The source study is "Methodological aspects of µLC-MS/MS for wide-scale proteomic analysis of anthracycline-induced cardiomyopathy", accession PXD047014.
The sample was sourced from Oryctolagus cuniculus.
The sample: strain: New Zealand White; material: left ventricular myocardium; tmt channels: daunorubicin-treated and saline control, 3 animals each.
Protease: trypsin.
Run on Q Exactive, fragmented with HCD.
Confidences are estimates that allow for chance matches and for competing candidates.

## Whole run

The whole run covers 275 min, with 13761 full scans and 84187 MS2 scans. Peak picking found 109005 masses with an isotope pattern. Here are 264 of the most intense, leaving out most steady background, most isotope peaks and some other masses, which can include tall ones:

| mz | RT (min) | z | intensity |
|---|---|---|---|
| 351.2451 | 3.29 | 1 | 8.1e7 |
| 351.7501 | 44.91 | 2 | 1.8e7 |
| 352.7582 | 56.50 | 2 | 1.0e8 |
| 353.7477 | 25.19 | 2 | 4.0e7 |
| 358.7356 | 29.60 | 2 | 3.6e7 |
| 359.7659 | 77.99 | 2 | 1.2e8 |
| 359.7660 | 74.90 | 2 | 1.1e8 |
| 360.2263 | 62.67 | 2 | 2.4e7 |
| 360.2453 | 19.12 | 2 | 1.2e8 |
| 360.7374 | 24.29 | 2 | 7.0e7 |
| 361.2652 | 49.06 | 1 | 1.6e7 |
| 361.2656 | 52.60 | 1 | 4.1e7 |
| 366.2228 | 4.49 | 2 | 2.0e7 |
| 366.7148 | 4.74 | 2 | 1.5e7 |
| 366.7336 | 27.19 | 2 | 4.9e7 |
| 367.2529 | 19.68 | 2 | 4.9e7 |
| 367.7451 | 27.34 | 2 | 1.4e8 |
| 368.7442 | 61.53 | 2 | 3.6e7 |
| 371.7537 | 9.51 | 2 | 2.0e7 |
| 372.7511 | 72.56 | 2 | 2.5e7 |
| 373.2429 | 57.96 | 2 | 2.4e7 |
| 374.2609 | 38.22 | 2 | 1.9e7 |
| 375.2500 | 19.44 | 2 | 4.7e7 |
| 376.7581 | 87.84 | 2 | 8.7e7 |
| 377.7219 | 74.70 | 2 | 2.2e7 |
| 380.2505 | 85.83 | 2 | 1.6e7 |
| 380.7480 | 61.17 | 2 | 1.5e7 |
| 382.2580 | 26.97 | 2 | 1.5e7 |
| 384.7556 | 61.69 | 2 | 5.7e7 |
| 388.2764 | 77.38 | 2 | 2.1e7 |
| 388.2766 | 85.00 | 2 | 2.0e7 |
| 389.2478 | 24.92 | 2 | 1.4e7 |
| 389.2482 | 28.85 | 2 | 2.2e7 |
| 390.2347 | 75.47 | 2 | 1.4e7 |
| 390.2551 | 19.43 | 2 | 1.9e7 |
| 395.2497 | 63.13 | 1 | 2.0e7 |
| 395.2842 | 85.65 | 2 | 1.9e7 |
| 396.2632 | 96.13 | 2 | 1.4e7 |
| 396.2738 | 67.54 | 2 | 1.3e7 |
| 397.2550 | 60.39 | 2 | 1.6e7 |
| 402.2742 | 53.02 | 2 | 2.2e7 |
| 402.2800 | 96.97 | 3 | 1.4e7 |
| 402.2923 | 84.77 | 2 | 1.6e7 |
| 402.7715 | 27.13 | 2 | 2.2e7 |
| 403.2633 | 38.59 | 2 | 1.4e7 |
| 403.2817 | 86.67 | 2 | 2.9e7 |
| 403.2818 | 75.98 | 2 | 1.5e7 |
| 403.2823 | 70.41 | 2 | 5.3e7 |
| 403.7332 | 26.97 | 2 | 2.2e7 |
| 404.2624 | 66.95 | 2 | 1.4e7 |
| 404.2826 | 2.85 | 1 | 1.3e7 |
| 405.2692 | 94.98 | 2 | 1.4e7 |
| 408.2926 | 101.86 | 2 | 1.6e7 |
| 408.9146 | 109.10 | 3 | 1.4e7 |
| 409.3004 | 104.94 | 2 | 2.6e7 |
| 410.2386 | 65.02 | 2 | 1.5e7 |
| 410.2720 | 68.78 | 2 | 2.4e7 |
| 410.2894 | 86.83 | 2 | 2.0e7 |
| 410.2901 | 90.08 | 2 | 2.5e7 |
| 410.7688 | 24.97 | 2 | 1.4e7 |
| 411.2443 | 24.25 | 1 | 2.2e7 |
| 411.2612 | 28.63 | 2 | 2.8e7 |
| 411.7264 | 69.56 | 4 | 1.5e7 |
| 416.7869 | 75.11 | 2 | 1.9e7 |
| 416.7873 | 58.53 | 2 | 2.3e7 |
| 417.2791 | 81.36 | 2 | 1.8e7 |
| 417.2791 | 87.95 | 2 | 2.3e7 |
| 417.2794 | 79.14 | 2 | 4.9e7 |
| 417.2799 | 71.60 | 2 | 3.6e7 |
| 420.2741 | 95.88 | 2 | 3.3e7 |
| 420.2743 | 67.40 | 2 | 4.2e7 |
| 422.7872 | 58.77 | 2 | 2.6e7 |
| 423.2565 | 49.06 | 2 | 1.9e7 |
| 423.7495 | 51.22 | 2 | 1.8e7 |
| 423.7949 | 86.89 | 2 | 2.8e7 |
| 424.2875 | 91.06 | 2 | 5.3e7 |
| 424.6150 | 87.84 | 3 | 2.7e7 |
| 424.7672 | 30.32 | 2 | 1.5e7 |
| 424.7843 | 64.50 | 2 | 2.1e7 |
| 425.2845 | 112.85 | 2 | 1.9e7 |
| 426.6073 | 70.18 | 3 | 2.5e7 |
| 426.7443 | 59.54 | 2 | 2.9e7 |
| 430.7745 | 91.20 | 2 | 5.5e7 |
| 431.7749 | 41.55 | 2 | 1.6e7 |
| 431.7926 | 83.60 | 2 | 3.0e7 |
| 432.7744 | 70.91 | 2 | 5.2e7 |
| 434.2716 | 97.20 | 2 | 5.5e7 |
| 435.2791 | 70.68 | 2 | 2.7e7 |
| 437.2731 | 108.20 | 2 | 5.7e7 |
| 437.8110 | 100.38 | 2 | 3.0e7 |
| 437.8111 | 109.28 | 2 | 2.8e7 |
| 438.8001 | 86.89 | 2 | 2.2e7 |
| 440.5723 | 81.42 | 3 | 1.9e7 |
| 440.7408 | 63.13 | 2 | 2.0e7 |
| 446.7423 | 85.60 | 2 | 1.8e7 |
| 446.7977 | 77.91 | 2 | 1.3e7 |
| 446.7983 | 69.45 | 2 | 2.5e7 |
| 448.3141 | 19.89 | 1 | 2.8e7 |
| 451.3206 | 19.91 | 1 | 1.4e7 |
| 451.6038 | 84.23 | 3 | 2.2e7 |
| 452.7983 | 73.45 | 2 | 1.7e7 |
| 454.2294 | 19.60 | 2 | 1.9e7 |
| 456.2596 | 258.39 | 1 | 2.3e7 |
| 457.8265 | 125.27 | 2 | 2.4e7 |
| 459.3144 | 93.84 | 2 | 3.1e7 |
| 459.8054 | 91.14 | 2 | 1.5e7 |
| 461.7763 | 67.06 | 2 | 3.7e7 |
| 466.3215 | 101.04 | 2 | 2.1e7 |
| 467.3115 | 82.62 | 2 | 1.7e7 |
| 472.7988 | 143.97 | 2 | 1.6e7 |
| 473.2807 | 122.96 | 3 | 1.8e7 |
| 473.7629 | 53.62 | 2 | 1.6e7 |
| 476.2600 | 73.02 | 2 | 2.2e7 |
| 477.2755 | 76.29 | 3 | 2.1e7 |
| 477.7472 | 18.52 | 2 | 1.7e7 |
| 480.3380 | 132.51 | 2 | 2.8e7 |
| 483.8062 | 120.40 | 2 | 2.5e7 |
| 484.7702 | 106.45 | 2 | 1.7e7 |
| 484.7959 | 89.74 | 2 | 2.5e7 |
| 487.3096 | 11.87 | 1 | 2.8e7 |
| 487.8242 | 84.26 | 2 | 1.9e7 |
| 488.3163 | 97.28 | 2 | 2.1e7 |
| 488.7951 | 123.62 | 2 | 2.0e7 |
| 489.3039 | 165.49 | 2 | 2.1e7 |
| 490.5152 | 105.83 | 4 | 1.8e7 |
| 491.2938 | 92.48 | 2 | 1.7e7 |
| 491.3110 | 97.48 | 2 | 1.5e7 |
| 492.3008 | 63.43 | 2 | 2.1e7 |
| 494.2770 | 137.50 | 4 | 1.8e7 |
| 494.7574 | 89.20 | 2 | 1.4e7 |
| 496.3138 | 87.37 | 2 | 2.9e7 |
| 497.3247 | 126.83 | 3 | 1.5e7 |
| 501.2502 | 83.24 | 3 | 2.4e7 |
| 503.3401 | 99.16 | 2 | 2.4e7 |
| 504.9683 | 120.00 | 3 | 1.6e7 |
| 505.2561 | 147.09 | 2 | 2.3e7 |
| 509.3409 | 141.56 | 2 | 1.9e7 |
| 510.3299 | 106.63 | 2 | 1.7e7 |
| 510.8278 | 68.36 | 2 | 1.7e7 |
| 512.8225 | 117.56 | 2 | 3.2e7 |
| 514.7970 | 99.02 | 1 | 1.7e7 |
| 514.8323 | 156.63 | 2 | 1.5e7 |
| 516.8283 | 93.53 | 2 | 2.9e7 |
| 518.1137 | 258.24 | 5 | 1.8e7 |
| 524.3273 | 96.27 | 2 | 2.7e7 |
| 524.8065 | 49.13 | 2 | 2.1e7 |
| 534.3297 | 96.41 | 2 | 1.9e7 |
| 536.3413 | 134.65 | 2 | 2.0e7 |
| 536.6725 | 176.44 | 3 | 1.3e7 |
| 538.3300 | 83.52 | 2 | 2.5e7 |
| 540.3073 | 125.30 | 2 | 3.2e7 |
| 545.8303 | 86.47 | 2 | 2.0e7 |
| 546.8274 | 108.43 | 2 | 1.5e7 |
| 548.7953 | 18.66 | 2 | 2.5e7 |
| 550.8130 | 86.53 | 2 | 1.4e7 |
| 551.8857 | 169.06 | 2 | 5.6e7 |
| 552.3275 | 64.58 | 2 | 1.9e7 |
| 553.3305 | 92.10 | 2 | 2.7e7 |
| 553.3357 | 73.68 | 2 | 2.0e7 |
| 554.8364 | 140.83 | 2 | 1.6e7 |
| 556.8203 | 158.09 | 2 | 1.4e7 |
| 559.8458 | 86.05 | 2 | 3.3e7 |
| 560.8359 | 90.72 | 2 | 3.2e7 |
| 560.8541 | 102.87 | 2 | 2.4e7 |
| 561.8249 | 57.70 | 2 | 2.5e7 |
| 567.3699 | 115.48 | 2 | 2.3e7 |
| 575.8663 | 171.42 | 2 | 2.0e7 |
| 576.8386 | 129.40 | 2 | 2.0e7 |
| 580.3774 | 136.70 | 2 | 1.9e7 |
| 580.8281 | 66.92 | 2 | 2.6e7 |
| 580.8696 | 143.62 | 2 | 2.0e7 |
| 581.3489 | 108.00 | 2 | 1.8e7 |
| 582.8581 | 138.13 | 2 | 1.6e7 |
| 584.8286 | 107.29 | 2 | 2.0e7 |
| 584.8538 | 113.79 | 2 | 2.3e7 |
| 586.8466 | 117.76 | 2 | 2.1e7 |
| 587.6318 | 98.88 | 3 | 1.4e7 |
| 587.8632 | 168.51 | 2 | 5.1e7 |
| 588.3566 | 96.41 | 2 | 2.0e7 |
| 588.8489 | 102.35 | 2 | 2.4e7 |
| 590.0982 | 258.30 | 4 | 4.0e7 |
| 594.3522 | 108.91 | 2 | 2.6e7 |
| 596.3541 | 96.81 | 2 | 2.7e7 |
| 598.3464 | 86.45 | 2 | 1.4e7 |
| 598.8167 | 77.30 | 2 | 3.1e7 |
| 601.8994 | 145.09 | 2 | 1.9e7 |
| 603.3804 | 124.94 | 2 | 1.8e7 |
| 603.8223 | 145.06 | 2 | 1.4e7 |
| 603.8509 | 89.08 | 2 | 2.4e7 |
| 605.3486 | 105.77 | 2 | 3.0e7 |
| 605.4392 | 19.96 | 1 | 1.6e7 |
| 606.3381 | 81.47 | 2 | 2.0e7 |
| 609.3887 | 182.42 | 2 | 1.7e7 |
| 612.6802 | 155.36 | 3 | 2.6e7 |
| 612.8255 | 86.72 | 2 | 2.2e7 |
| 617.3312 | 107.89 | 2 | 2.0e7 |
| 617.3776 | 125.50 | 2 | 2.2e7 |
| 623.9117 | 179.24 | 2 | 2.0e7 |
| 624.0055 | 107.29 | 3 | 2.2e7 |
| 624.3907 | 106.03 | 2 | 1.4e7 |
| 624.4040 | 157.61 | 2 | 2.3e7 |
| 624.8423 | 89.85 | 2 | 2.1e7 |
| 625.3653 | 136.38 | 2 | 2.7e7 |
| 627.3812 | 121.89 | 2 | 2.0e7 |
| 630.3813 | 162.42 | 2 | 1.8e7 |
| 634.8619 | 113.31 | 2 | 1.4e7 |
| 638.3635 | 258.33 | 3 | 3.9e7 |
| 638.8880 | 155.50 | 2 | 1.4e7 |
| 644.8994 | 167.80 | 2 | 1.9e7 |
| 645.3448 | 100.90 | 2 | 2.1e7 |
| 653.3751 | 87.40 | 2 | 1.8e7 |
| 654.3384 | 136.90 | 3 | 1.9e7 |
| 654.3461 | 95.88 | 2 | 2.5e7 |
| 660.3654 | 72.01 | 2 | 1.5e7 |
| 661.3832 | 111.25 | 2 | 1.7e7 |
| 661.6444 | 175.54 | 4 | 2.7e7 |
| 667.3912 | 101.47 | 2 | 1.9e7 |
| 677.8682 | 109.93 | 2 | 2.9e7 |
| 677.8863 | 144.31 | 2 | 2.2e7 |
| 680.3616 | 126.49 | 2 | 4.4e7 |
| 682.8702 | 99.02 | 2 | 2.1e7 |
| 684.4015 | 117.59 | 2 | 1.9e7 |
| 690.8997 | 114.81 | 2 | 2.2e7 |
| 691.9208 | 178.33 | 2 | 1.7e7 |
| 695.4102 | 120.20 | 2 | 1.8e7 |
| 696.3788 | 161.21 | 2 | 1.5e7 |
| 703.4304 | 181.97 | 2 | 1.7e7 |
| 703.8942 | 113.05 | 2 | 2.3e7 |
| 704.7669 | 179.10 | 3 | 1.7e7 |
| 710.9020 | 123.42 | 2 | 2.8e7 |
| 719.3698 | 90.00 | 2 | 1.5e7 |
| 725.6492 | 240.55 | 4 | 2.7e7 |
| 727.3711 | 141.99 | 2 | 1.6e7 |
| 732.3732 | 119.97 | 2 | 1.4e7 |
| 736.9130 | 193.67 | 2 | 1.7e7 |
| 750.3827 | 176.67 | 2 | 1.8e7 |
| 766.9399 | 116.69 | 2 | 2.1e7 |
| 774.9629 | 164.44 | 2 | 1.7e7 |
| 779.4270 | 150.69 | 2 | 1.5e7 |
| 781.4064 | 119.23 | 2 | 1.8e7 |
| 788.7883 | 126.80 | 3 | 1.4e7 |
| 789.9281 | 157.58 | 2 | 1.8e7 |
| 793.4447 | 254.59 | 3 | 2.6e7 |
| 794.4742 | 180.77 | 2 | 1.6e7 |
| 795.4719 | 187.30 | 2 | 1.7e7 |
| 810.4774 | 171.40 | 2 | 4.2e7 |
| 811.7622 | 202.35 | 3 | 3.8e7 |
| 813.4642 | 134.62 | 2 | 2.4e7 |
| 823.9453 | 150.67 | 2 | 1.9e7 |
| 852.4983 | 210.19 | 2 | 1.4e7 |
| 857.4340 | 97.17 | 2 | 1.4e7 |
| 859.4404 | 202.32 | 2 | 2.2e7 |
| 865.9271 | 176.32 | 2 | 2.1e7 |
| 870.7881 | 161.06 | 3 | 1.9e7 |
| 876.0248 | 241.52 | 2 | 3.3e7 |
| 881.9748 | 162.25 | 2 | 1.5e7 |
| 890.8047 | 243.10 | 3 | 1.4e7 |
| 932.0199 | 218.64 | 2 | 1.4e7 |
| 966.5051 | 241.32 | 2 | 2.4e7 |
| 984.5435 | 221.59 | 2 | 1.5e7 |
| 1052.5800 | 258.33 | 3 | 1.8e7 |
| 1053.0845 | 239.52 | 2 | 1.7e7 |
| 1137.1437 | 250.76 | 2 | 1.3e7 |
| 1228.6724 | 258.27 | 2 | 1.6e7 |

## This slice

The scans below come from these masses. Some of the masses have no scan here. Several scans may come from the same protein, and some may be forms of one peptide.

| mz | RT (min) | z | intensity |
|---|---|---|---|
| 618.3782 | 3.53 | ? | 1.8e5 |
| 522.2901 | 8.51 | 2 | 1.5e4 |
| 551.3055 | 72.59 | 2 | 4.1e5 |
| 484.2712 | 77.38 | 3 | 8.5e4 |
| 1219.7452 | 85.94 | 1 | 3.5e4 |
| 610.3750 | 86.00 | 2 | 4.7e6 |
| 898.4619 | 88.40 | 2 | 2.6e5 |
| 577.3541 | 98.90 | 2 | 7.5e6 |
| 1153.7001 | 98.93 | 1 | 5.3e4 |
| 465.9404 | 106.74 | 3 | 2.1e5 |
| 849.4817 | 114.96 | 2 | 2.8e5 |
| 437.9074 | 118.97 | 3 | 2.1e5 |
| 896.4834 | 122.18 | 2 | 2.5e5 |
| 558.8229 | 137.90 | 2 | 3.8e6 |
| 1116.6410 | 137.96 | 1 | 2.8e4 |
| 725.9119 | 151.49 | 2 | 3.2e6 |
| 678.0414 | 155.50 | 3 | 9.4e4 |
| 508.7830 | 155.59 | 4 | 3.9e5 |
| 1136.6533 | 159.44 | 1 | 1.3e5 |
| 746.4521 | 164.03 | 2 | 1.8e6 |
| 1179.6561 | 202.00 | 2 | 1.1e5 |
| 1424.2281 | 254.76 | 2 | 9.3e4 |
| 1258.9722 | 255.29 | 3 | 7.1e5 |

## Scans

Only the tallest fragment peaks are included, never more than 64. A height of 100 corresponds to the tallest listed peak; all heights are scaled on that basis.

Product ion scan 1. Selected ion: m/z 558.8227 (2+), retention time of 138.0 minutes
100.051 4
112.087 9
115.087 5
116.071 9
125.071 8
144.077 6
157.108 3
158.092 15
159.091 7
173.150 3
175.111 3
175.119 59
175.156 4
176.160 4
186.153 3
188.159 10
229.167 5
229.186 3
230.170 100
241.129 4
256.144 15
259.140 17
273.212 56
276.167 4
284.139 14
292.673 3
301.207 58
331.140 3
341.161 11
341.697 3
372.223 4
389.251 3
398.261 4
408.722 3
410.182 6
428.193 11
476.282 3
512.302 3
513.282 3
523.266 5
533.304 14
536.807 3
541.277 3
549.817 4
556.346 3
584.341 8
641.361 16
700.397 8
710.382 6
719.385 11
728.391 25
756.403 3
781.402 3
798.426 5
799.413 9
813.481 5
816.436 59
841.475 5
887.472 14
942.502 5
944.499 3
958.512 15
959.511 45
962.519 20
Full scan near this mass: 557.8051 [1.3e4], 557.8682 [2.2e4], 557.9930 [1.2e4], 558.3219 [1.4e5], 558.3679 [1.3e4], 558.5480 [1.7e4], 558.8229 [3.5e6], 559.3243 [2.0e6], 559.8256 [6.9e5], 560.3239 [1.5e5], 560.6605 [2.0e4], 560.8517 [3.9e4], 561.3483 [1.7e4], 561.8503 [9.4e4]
Likeliest peptide: (+229.16)-APWGSLTR (almost certain)
Interpreted peaks: y1 at 175.119, y2 at 276.167, y3 at 389.251, y4 at 476.282, y5 at 533.304, y6 at 719.385, y7 at 816.436, y7^2+ at 408.722, b1 at 301.207, b2 at 398.261, b3 at 584.341, b4 at 641.361, b5 at 728.391, b6 at 841.475, y1-18 at 157.108, y1-17 at 158.092, y2-17 at 259.140, y3-17 at 372.223, y7-18 at 798.426, y7-17 at 799.413, b5-18 at 710.382, a1 at 273.212, a3 at 556.346, a5 at 700.397, a6 at 813.481, p-18^2+ at 549.817, internal PW-28 at 256.144, internal PW at 284.139, internal WGS at 331.140, internal PWG at 341.161, internal PWGS at 428.193, internal PWGSL at 541.277, immonium R-17 at 112.087, immonium W at 159.091, cleaved tag at 230.170

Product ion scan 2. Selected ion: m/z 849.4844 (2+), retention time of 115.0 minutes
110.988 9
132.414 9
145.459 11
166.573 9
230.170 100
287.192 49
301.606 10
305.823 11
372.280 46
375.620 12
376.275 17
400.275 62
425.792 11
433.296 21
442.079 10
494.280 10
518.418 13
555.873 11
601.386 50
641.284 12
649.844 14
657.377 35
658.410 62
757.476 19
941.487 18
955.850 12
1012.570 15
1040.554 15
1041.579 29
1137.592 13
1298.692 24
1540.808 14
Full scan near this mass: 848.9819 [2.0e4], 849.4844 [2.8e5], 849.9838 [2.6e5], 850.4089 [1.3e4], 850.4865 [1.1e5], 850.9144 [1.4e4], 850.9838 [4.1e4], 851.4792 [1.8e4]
Likeliest peptide: (+229.16)-GLP(+15.99)GSP(+15.99)GNVGPAGK(+229.16) (more likely than not)
Interpreted peaks: y1 at 376.275, y2 at 433.296, y4 at 601.386, y5 at 658.410, y6 at 757.476, y9 at 1041.579, y12 at 1298.692, y12^2+ at 649.844, b1 at 287.192, b2 at 400.275, b5 at 657.377, b8 at 941.487, b9 at 1040.554, a2 at 372.280, cleaved tag at 230.170

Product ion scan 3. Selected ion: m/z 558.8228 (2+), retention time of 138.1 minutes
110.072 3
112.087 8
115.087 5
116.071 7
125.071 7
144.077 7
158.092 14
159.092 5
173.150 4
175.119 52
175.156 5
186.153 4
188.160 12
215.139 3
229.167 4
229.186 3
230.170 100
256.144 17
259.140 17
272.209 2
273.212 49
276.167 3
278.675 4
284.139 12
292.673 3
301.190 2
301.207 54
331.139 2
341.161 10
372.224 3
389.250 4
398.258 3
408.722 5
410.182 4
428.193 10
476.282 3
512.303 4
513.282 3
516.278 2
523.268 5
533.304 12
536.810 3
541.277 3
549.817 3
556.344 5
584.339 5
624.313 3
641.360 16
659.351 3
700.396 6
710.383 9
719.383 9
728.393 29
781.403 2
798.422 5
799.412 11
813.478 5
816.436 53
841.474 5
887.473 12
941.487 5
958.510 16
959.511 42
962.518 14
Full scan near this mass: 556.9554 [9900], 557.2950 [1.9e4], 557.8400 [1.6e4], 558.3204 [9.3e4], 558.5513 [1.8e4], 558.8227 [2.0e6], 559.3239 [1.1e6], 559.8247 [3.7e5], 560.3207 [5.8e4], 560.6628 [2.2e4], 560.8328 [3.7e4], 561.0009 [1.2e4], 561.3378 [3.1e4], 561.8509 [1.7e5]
Same precursor as scan 1 and at about the same time. Recurring here: scan 1's y1, y2, y3, y4, y5, y6, y7 and y7^2+.
Likeliest peptide: (+229.16)-APWGSLTR (almost certain)
Interpreted peaks: y1 at 175.119, y2 at 276.167, y3 at 389.250, y4 at 476.282, y5 at 533.304, y6 at 719.383, y7 at 816.436, y7^2+ at 408.722, b1 at 301.207, b2 at 398.258, b3 at 584.339, b4 at 641.360, b5 at 728.393, b6 at 841.474, y1-17 at 158.092, y2-17 at 259.140, y3-17 at 372.224, y5-17 at 516.278, y7-18 at 798.422, y7-17 at 799.412, b5-18 at 710.383, a1 at 273.212, a3 at 556.344, a5 at 700.396, a6 at 813.478, p-18^2+ at 549.817, internal LT at 215.139, internal PW-28 at 256.144, internal PW at 284.139, internal WGS at 331.139, internal PWG at 341.161, internal PWGS at 428.193, internal PWGSL at 541.277, immonium R-17 at 112.087, immonium W at 159.092, cleaved tag at 230.170

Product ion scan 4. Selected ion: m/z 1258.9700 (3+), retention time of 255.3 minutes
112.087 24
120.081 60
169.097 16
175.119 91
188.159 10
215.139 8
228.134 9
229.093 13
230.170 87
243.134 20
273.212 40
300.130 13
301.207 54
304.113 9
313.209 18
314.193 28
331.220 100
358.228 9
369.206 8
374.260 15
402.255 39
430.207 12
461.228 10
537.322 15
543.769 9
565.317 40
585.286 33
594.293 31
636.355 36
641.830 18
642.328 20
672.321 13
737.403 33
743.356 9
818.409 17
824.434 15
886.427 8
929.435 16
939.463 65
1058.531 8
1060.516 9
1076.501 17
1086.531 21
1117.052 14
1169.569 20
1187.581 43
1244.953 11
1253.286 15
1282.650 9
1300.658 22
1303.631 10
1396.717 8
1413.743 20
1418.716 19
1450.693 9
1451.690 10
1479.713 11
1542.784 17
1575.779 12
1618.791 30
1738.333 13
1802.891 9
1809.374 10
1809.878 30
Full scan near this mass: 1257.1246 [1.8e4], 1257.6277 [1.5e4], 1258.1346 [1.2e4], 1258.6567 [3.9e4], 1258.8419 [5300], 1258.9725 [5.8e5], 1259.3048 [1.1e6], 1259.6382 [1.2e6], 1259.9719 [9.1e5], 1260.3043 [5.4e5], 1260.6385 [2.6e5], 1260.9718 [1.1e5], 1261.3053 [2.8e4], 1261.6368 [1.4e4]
Likeliest peptide: (+229.16)-ATYATSDFTLLELNNAANPAFNLFWAGWDRR (almost certain)
Interpreted peaks: y1 at 175.119, y2 at 331.220, y13^2+ at 818.409, y18^2+ at 1060.516, y19^2+ at 1117.052, y24^2+ at 1418.716, b1 at 301.207, b2 at 402.255, b3 at 565.317, b4 at 636.355, b5 at 737.403, b6 at 824.434, b7 at 939.463, b8 at 1086.531, b9 at 1187.581, b10 at 1300.658, b11 at 1413.743, b12 at 1542.784, y2-18 at 313.209, y2-17 at 314.193, y5-17 at 672.321, y6-17 at 743.356, y7-17 at 929.435, y8-17 at 1076.501, y10-17 at 1303.631, y11-17 at 1450.693, y13-17 at 1618.791, y15-18 at 1802.891, b9-18 at 1169.569, b10-18 at 1282.650, a1 at 273.212, a2 at 374.260, a3 at 537.322, a8 at 1058.531, p-17^3+ at 1253.286, internal PA at 169.097, internal TL at 215.139, internal LN at 228.134, internal NN at 229.093, internal LE at 243.134, internal NNA at 300.130, internal TSD at 304.113, internal NPAF at 430.207, immonium R-17 at 112.087, immonium F at 120.081, cleaved tag at 230.170, y11-17 isotope at 1451.690

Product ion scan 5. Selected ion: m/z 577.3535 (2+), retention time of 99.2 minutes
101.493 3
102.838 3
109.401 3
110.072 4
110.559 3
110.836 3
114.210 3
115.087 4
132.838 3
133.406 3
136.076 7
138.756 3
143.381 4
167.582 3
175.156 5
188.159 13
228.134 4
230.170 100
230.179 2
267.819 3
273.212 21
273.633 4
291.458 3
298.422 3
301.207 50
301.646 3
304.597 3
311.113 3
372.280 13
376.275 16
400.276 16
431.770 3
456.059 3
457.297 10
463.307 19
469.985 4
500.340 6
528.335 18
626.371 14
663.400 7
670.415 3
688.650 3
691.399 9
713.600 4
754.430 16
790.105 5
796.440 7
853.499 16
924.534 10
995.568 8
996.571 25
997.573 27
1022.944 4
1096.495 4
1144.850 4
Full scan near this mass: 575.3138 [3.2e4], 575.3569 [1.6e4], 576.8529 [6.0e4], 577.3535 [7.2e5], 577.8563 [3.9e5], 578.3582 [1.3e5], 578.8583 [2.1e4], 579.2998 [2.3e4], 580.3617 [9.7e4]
Likeliest peptide: (+229.16)-AVGAYSK(+229.16) (almost certain)
Interpreted peaks: y1 at 376.275, y2 at 463.307, y3 at 626.371, y5 at 754.430, y6 at 853.499, b1 at 301.207, b2 at 400.276, b3 at 457.297, b4 at 528.335, b5 at 691.399, a1 at 273.212, a2 at 372.280, a4 at 500.340, a5 at 663.400, internal VGA at 228.134, immonium Y at 136.076, cleaved tag at 230.170

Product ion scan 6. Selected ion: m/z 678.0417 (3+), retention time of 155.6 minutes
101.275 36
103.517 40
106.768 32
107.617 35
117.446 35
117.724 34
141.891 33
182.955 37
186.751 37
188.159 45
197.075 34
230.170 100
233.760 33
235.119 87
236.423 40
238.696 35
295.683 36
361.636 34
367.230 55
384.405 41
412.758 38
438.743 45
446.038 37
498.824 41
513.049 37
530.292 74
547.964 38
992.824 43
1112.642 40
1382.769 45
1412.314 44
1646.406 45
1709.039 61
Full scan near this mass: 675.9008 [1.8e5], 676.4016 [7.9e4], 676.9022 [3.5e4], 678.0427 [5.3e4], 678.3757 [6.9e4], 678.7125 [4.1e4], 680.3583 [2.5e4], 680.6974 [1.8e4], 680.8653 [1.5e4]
Likeliest peptide: (+229.16)-HYVYGPIPHTFDK(+229.16) (highly likely)
Interpreted peaks: y5^2+ at 438.743, b1 at 367.230, b2 at 530.292, cleaved tag at 230.170

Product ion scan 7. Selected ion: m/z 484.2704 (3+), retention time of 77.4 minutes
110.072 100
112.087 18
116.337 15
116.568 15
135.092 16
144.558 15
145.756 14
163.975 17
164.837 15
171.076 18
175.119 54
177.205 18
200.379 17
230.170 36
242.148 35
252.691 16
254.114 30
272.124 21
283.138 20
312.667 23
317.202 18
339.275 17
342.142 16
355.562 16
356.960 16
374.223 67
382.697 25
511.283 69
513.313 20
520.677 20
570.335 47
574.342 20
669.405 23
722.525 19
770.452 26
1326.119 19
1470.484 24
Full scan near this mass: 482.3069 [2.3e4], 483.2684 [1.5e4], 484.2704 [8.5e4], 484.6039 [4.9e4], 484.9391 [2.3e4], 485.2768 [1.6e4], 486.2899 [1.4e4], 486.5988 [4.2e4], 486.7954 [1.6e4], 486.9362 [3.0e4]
Likeliest peptide: (+229.16)-SGHP(+15.99)GTVGPAGLR (highly likely)
Interpreted peaks: y1 at 175.119, y5 at 513.313, y6 at 570.335, y7 at 669.405, y8 at 770.452, b1 at 317.202, b2 at 374.223, b3 at 511.283, b4^2+ at 312.667, b6-18^2+ at 382.697, internal P(+15.99)G at 171.076, internal AGL at 242.148, internal P(+15.99)GT-18 at 254.114, internal P(+15.99)GT at 272.124, internal GPAG at 283.138, immonium H at 110.072, immonium R-17 at 112.087, cleaved tag at 230.170

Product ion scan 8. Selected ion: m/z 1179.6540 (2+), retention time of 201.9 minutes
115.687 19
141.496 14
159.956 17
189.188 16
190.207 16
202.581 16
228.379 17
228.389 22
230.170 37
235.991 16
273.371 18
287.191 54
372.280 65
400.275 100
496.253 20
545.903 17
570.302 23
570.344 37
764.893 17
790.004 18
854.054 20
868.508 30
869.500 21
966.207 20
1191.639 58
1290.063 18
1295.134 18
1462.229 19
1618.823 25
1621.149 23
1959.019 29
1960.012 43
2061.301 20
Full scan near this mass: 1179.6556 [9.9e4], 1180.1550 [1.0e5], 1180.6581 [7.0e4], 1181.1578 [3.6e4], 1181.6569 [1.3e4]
Likeliest peptide: (+229.16)-GLP(+15.99)GVAGALGEP(+15.99)GPLGIAGPP(+15.99)GAR (less likely)
Interpreted peaks: y6 at 570.302, y13 at 1191.639, y22 at 1959.019, b1 at 287.191, b2 at 400.275, b4 at 570.344, b8 at 868.508, y5-17 at 496.253, a2 at 372.280, cleaved tag at 230.170, y22 isotope at 1960.012

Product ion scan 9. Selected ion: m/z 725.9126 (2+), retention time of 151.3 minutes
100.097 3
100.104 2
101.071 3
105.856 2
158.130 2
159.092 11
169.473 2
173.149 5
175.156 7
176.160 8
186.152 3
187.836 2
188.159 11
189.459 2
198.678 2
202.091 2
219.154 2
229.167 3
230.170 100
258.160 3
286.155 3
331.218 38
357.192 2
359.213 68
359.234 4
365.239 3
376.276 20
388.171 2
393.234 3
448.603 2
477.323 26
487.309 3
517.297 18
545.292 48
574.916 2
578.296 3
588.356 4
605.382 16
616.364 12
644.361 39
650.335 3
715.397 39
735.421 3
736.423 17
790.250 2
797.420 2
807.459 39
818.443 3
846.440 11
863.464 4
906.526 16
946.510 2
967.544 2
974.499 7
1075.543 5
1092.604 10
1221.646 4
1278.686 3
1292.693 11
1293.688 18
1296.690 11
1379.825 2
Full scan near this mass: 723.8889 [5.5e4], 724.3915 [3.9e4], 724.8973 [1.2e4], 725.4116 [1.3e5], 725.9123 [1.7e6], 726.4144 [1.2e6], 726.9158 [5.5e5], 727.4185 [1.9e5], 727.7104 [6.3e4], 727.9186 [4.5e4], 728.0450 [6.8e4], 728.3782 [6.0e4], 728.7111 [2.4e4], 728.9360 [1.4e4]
Likeliest peptide: (+229.16)-EWVAMQTK(+229.16) (almost certain)
Interpreted peaks: y1 at 376.276, y2 at 477.323, y3 at 605.382, y4 at 736.423, y5 at 807.459, y6 at 906.526, y7 at 1092.604, b1 at 359.213, b2 at 545.292, b3 at 644.361, b4 at 715.397, b5 at 846.440, b6 at 974.499, b7 at 1075.543, y3-17 at 588.356, a1 at 331.218, a2 at 517.297, a3 at 616.364, a5 at 818.443, internal WV-28 at 258.160, internal WV at 286.155, internal WVA at 357.192, immonium Q at 101.071, immonium W at 159.092, cleaved tag at 230.170

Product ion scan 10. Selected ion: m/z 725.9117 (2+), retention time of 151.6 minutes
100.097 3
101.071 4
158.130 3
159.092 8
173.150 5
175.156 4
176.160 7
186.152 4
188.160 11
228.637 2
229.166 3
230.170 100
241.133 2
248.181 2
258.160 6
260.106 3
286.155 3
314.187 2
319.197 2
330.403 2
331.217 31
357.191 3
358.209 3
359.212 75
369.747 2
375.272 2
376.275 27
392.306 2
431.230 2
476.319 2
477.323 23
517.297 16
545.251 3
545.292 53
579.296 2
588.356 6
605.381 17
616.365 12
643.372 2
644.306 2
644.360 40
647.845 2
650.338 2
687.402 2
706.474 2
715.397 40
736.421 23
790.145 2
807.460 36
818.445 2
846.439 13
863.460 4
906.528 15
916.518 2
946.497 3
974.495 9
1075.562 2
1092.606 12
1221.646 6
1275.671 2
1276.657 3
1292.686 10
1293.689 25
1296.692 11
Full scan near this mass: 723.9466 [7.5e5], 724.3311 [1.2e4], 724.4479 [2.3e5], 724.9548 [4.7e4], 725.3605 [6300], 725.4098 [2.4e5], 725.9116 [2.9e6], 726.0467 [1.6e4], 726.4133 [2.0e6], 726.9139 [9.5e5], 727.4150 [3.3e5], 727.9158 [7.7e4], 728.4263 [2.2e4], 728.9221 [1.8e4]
The same precursor as scan 9 and at about the same time. Shared peaks include scan 9's b6, y1, y2, y3, y4, y5, y6 and y7.
Likeliest peptide: (+229.16)-EWVAMQTK(+229.16) (almost certain)
Interpreted peaks: y1 at 376.275, y2 at 477.323, y3 at 605.381, y4 at 736.421, y5 at 807.460, y6 at 906.528, y7 at 1092.606, b1 at 359.212, b2 at 545.292, b3 at 644.360, b4 at 715.397, b5 at 846.439, b6 at 974.495, y3-17 at 588.356, a1 at 331.217, a2 at 517.297, a3 at 616.365, a4 at 687.402, a5 at 818.445, a6 at 946.497, internal WV-28 at 258.160, internal MQ at 260.106, internal WV at 286.155, internal WVA at 357.191, immonium Q at 101.071, immonium W at 159.092, cleaved tag at 230.170

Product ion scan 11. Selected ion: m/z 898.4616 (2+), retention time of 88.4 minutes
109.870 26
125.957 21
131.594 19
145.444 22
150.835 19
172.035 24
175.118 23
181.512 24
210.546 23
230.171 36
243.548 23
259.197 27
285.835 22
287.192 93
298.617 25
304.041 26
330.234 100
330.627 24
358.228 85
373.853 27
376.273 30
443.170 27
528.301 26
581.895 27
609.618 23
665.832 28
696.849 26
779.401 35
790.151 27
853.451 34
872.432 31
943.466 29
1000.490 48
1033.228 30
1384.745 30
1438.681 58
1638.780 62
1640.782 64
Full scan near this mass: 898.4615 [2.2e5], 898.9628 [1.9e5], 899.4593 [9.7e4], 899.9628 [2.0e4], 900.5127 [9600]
Likeliest peptide: (+229.16)-GAP(+15.99)GESGAAGPP(+15.99)GPIGSR (less likely)
Interpreted peaks: y1 at 175.118, y9 at 853.451, y16 at 1438.681, b1 at 287.192, b2 at 358.228, b4 at 528.301, b8 at 872.432, b9 at 943.466, b10 at 1000.490, y8-17 at 779.401, a1 at 259.197, a2 at 330.234, cleaved tag at 230.171

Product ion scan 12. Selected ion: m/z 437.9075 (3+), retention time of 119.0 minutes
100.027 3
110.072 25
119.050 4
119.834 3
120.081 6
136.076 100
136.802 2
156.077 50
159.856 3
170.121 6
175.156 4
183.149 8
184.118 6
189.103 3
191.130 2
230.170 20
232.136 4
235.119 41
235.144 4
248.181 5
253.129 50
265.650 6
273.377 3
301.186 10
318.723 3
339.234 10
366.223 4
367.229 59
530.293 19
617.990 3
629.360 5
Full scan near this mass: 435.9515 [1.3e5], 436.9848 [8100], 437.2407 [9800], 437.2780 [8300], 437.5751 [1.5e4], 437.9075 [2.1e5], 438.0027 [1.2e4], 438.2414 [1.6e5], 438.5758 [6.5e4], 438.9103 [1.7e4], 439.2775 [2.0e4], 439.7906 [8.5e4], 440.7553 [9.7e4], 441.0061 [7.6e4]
Likeliest peptide: (+229.16)-HYVYGPIPH (almost certain)
Interpreted peaks: y1 at 156.077, y2 at 253.129, y4^2+ at 232.136, b1 at 367.229, b1^2+ at 184.118, b2 at 530.293, b2^2+ at 265.650, b3 at 629.360, y2-18 at 235.119, a1 at 339.234, immonium H at 110.072, immonium Y at 136.076, cleaved tag at 230.170

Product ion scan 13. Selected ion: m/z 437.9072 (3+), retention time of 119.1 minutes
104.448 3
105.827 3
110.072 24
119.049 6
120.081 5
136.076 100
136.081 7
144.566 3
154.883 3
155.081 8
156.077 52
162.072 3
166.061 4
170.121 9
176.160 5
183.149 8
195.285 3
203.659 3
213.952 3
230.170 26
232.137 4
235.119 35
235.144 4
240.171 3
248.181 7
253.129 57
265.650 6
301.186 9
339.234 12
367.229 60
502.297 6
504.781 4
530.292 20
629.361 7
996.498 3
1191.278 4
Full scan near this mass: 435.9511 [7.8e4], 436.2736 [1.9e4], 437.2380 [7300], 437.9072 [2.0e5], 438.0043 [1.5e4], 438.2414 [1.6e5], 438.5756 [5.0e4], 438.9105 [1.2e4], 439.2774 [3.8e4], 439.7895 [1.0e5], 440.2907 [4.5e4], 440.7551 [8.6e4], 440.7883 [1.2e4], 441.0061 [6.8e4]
The same precursor as scan 12 and at about the same time. The peaks in common include scan 12's b1, b2, b2^2+, b3, y1, y2 and y4^2+.
Likeliest peptide: (+229.16)-HYVYGPIPH (almost certain)
Interpreted peaks: y1 at 156.077, y2 at 253.129, y4^2+ at 232.137, b1 at 367.229, b2 at 530.292, b2^2+ at 265.650, b3 at 629.361, y2-18 at 235.119, a1 at 339.234, a2 at 502.297, internal GP at 155.081, immonium H at 110.072, immonium Y at 136.076, cleaved tag at 230.170

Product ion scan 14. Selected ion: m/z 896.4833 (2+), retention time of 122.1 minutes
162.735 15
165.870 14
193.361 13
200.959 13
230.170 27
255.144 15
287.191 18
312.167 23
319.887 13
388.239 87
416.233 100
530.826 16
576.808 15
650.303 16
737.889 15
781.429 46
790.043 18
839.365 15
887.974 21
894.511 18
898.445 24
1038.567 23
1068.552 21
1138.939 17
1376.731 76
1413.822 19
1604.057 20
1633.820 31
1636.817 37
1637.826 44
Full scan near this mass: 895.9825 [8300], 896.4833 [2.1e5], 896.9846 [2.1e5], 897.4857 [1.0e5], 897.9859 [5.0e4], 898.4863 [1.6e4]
Likeliest peptide: (+229.16)-GEP(+15.99)GPAGSIGPVGAAGPR (less likely)
Interpreted peaks: y9 at 781.429, y10 at 894.511, y12 at 1038.567, y16 at 1376.731, b1 at 287.191, b2 at 416.233, b8 at 898.445, b10 at 1068.552, y2-17 at 255.144, y3-17 at 312.167, a2 at 388.239, p-17^2+ at 887.974, cleaved tag at 230.170

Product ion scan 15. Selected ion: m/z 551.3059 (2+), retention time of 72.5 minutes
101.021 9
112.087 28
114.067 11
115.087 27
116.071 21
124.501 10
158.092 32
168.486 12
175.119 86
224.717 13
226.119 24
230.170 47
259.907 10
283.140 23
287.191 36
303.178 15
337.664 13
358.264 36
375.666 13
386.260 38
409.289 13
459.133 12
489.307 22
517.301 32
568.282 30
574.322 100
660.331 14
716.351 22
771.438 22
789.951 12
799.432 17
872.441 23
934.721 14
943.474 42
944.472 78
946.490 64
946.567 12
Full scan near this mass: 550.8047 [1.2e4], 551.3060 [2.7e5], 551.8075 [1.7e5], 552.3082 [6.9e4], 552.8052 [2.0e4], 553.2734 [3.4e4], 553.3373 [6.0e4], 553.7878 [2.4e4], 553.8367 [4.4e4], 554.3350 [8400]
Likeliest peptide: (+229.16)-GVMGPQGAR (highly likely)
Interpreted peaks: y1 at 175.119, y3 at 303.178, y7 at 716.351, b1 at 287.191, b2 at 386.260, b3 at 517.301, b4 at 574.322, b6 at 799.432, y1-17 at 158.092, y6-17 at 568.282, a2 at 358.264, a3 at 489.307, a6 at 771.438, internal PQ at 226.119, internal GPQ at 283.140, immonium R-17 at 112.087, cleaved tag at 230.170

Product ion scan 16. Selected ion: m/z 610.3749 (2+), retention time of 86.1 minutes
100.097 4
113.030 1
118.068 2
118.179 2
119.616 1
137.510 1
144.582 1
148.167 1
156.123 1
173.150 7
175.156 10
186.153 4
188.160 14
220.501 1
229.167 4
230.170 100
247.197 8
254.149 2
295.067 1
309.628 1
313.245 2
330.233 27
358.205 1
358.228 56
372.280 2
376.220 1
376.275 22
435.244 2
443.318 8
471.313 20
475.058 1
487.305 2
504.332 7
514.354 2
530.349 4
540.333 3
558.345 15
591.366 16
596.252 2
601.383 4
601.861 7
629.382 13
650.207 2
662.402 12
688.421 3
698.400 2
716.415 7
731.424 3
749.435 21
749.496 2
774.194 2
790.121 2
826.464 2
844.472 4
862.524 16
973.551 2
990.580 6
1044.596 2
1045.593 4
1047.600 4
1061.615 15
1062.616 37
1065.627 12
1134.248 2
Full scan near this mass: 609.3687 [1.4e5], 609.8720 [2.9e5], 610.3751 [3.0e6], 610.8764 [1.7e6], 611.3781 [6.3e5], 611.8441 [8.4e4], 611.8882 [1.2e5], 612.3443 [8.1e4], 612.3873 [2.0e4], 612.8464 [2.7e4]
Likeliest peptide: (+229.16)-QLSASQK(+229.16) (almost certain)
Interpreted peaks: y1 at 376.275, y2 at 504.332, y3 at 591.366, y4 at 662.402, y5 at 749.435, y6 at 862.524, b1 at 358.228, b2 at 471.313, b3 at 558.345, b4 at 629.382, b5 at 716.415, b6 at 844.472, y2-17 at 487.305, y5-18 at 731.424, b3-18 at 540.333, b5-18 at 698.400, b6-18 at 826.464, a1 at 330.233, a2 at 443.318, a3 at 530.349, a4 at 601.383, a5 at 688.421, p-17^2+ at 601.861, cleaved tag at 230.170

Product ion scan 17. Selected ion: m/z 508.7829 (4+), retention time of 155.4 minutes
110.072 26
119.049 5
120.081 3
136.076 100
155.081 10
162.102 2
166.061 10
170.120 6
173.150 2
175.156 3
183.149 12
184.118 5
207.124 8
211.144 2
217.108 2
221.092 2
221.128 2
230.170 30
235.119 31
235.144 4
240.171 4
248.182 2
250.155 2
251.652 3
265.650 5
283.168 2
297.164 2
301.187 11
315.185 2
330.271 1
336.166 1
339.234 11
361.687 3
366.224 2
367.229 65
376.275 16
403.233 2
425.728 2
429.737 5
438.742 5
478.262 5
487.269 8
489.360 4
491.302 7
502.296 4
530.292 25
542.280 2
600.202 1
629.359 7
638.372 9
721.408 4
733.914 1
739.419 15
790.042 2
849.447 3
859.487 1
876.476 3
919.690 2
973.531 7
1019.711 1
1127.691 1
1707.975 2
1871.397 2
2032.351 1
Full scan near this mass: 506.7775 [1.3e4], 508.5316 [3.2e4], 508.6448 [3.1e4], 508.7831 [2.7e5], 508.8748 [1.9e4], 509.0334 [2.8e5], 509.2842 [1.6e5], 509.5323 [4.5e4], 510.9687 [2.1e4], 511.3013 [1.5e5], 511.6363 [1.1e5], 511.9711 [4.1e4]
Same neutral mass as scan 6, in a different charge state and at about the same time. Shared peaks include that scan's b1, b2 and y5^2+.
Likeliest peptide: (+229.16)-HYVYGPIPHTFDK(+229.16) (almost certain)
Interpreted peaks: y1 at 376.275, y2 at 491.302, y3 at 638.372, y4 at 739.419, y5 at 876.476, y5^2+ at 438.742, y6 at 973.531, y6^2+ at 487.269, b1 at 367.229, b1^2+ at 184.118, b2 at 530.292, b2^2+ at 265.650, b3 at 629.359, b3^2+ at 315.185, b5 at 849.447, y4-18 at 721.408, y5-18^2+ at 429.737, y6-18^2+ at 478.262, a1 at 339.234, a2 at 502.296, internal GP at 155.081, internal PI-28 at 183.149, internal PH-28 at 207.124, internal PI at 211.144, internal YG at 221.092, internal PH at 235.119, internal PHT at 336.166, immonium H at 110.072, immonium F at 120.081, immonium Y at 136.076, cleaved tag at 230.170

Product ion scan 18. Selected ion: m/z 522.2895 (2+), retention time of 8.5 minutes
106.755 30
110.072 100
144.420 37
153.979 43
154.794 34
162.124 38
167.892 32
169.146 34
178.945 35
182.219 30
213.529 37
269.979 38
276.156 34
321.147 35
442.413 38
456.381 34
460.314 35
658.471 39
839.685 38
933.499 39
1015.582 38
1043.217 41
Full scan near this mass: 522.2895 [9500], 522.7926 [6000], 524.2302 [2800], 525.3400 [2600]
Likeliest peptide: not identified

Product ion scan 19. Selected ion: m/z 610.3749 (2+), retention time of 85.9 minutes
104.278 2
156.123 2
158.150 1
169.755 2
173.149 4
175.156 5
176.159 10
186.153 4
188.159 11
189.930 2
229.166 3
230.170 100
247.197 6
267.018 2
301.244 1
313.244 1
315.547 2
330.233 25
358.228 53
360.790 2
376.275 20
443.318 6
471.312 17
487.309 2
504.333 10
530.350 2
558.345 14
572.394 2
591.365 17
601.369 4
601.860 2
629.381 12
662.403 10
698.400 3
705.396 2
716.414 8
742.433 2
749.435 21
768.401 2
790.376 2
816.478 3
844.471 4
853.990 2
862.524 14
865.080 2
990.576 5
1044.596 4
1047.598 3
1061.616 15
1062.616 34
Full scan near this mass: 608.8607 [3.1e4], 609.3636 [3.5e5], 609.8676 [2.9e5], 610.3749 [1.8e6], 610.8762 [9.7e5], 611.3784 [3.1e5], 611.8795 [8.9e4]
Same precursor as scan 16 and at about the same time. The peaks in common include that scan's b5, b6, y1, y2, y3, y4, y5 and y6.
Likeliest peptide: (+229.16)-QLSASQK(+229.16) (almost certain)
Interpreted peaks: y1 at 376.275, y2 at 504.333, y3 at 591.365, y4 at 662.403, y5 at 749.435, y6 at 862.524, b1 at 358.228, b2 at 471.312, b3 at 558.345, b4 at 629.381, b5 at 716.414, b6 at 844.471, y2-17 at 487.309, b5-18 at 698.400, a1 at 330.233, a2 at 443.318, a3 at 530.350, a6 at 816.478, p-18^2+ at 601.369, p-17^2+ at 601.860, cleaved tag at 230.170

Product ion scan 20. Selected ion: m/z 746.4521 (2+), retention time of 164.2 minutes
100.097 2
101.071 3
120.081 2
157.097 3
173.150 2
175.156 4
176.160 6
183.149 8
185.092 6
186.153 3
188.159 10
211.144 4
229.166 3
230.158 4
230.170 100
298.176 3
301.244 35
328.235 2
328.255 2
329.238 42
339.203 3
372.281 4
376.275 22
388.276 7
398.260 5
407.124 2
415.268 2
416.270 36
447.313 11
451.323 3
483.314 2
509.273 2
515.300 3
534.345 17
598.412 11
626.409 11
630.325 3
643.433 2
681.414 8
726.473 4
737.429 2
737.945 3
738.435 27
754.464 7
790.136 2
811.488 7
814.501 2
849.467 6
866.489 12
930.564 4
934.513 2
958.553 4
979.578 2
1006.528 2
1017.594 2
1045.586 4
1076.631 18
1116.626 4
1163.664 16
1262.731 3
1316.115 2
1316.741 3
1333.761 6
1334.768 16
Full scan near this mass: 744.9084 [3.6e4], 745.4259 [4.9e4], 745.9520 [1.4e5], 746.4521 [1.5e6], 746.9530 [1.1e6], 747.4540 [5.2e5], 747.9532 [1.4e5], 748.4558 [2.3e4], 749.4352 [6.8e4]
Likeliest peptide: (+229.16)-VSPIQGFSAK(+229.16) (almost certain)
Interpreted peaks: y1 at 376.275, y2 at 447.313, y3 at 534.345, y4 at 681.414, y5 at 738.435, y6 at 866.489, y7 at 979.578, y8 at 1076.631, y9 at 1163.664, b1 at 329.238, b2 at 416.270, b4 at 626.409, b5 at 754.464, b6 at 811.488, b7 at 958.553, b8 at 1045.586, b9 at 1116.626, y6-17 at 849.467, b2-18 at 398.260, a1 at 301.244, a2 at 388.276, a4 at 598.412, a5 at 726.473, a7 at 930.564, a8 at 1017.594, internal SP-28 at 157.097, internal PI-28 at 183.149, internal SP at 185.092, internal PI at 211.144, internal SPI at 298.176, internal PIQ at 339.203, internal PIQGFS at 630.325, immonium Q at 101.071, immonium F at 120.081, cleaved tag at 230.170

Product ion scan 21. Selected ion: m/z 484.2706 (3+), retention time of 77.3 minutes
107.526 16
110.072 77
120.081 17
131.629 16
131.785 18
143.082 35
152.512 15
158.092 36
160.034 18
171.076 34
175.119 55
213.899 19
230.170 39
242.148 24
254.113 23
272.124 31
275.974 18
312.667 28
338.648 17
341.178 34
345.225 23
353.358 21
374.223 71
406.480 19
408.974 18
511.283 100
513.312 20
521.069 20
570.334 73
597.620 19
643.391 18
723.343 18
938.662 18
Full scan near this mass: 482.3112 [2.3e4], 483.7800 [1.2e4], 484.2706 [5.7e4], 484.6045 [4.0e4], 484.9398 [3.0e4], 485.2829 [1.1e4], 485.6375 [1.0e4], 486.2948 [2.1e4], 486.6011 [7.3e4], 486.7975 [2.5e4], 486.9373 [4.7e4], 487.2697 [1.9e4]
Same precursor as scan 7 and at about the same time. Recurring here: scan 7's b2, b3, b4^2+, y1, y5 and y6.
Likeliest peptide: (+229.16)-SGHP(+15.99)GTVGPAGLR (highly likely)
Interpreted peaks: y1 at 175.119, y3 at 345.225, y5 at 513.312, y6 at 570.334, b2 at 374.223, b3 at 511.283, b4^2+ at 312.667, b5^2+ at 341.178, y1-17 at 158.092, internal P(+15.99)G-28 at 143.082, internal P(+15.99)G at 171.076, internal AGL at 242.148, internal P(+15.99)GT-18 at 254.113, internal P(+15.99)GT at 272.124, immonium H at 110.072, cleaved tag at 230.170

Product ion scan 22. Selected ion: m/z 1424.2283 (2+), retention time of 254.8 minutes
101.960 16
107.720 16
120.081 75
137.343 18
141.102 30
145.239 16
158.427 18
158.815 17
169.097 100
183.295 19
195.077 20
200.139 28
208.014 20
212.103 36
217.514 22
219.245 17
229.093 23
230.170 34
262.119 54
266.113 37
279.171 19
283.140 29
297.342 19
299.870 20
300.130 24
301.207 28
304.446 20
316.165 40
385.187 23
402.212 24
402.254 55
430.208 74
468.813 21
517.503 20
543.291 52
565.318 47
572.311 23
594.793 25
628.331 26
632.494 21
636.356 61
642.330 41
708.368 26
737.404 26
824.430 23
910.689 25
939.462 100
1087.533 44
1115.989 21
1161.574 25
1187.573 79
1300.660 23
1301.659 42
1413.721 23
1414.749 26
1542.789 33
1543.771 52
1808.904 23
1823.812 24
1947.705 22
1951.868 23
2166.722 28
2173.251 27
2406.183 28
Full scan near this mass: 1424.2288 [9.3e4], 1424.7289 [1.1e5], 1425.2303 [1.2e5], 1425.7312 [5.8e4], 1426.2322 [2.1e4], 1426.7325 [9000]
Against scan 4, the neutral mass is about 927.45 Da lighter. The peaks in common include scan 4's b3, b4, b5, b6, b7, b9, b10 and b12.
Likeliest peptide: (+229.16)-ATYATSDFTLLELNNAANPAFNLF (almost certain)
Interpreted peaks: y2 at 279.171, y6 at 708.368, b1 at 301.207, b2 at 402.254, b3 at 565.318, b4 at 636.356, b5 at 737.404, b6 at 824.430, b7 at 939.462, b9 at 1187.573, b10 at 1300.660, b12 at 1542.789, internal ANP at 283.140, internal NNA at 300.130, internal PAF at 316.165, internal NPAF at 430.208, internal PAFNL at 543.291, immonium F at 120.081, cleaved tag at 230.170

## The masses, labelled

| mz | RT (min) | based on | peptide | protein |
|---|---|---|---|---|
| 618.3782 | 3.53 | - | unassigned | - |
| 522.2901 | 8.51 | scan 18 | unassigned | - |
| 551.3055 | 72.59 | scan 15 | (+229.16)-GVMGPQGAR | COL1A2 |
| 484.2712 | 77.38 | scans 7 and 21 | (+229.16)-SGHP(+15.99)GTVGPAGLR | COL1A2 |
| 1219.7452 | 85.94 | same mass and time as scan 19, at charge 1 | (+229.16)-QLSASQK(+229.16) | a variant or close relative of COX4I1 |
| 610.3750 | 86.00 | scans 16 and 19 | (+229.16)-QLSASQK(+229.16) | a variant or close relative of COX4I1 |
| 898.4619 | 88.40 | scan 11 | (+229.16)-GAP(+15.99)GESGAAGPP(+15.99)GPIGSR (only a guess) | COL1A2, if the peptide is right |
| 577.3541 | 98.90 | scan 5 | (+229.16)-AVGAYSK(+229.16) | Protease 1 (P15636) of Achromobacter lyticus, a contaminant |
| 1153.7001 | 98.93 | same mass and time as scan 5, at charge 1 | (+229.16)-AVGAYSK(+229.16) | Protease 1 (P15636) of Achromobacter lyticus, a contaminant |
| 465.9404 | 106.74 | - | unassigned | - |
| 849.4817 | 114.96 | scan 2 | (+229.16)-GLP(+15.99)GSP(+15.99)GNVGPAGK(+229.16) (uncertain) | COL1A2, if the peptide is right |
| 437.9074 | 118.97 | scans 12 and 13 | (+229.16)-HYVYGPIPH | COX4I1 |
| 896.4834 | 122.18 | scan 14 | (+229.16)-GEP(+15.99)GPAGSIGPVGAAGPR (only a guess) | COL1A2, if the peptide is right |
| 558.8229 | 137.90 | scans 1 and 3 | (+229.16)-APWGSLTR | COX4I1 |
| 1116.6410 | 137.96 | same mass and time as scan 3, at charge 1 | (+229.16)-APWGSLTR | COX4I1 |
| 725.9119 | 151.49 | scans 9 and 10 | (+229.16)-EWVAMQTK(+229.16) | COX4I1 |
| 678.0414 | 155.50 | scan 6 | (+229.16)-HYVYGPIPHTFDK(+229.16) | COX4I1 |
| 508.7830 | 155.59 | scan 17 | (+229.16)-HYVYGPIPHTFDK(+229.16) | COX4I1 |
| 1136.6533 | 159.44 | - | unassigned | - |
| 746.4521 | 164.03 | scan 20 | (+229.16)-VSPIQGFSAK(+229.16) | COX4I1 |
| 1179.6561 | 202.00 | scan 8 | (+229.16)-GLP(+15.99)GVAGALGEP(+15.99)GPLGIAGPP(+15.99)GAR (only a guess) | COL1A2, if the peptide is right |
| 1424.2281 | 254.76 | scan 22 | (+229.16)-ATYATSDFTLLELNNAANPAFNLF | Protease 1 (P15636) of Achromobacter lyticus, a contaminant |
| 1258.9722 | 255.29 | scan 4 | (+229.16)-ATYATSDFTLLELNNAANPAFNLFWAGWDRR | Protease 1 (P15636) of Achromobacter lyticus, a contaminant |

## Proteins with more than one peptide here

- Scans 1, 3, 6, 9, 10, 12, 13, 16, 17, 19 and 20: 6 peptides of Cytochrome c oxidase subunit 4 isoform 1, mitochondrial (COX4I1, Q9TTT8) or of its close relatives.
- Scans 4, 5 and 22: 3 peptides of Protease 1 (P15636, Achromobacter lyticus), a common contaminant. These scans cover residues 229-235 and 312-342 of its 653 residues.
- Scans 7, 15 and 21: 2 peptides of Collagen type I alpha 2 chain (COL1A2, G1T2Z5). These scans cover residues 155-163 and 1066-1078 of its 1364 residues. Scans 2, 8, 11 and 14 may belong here too.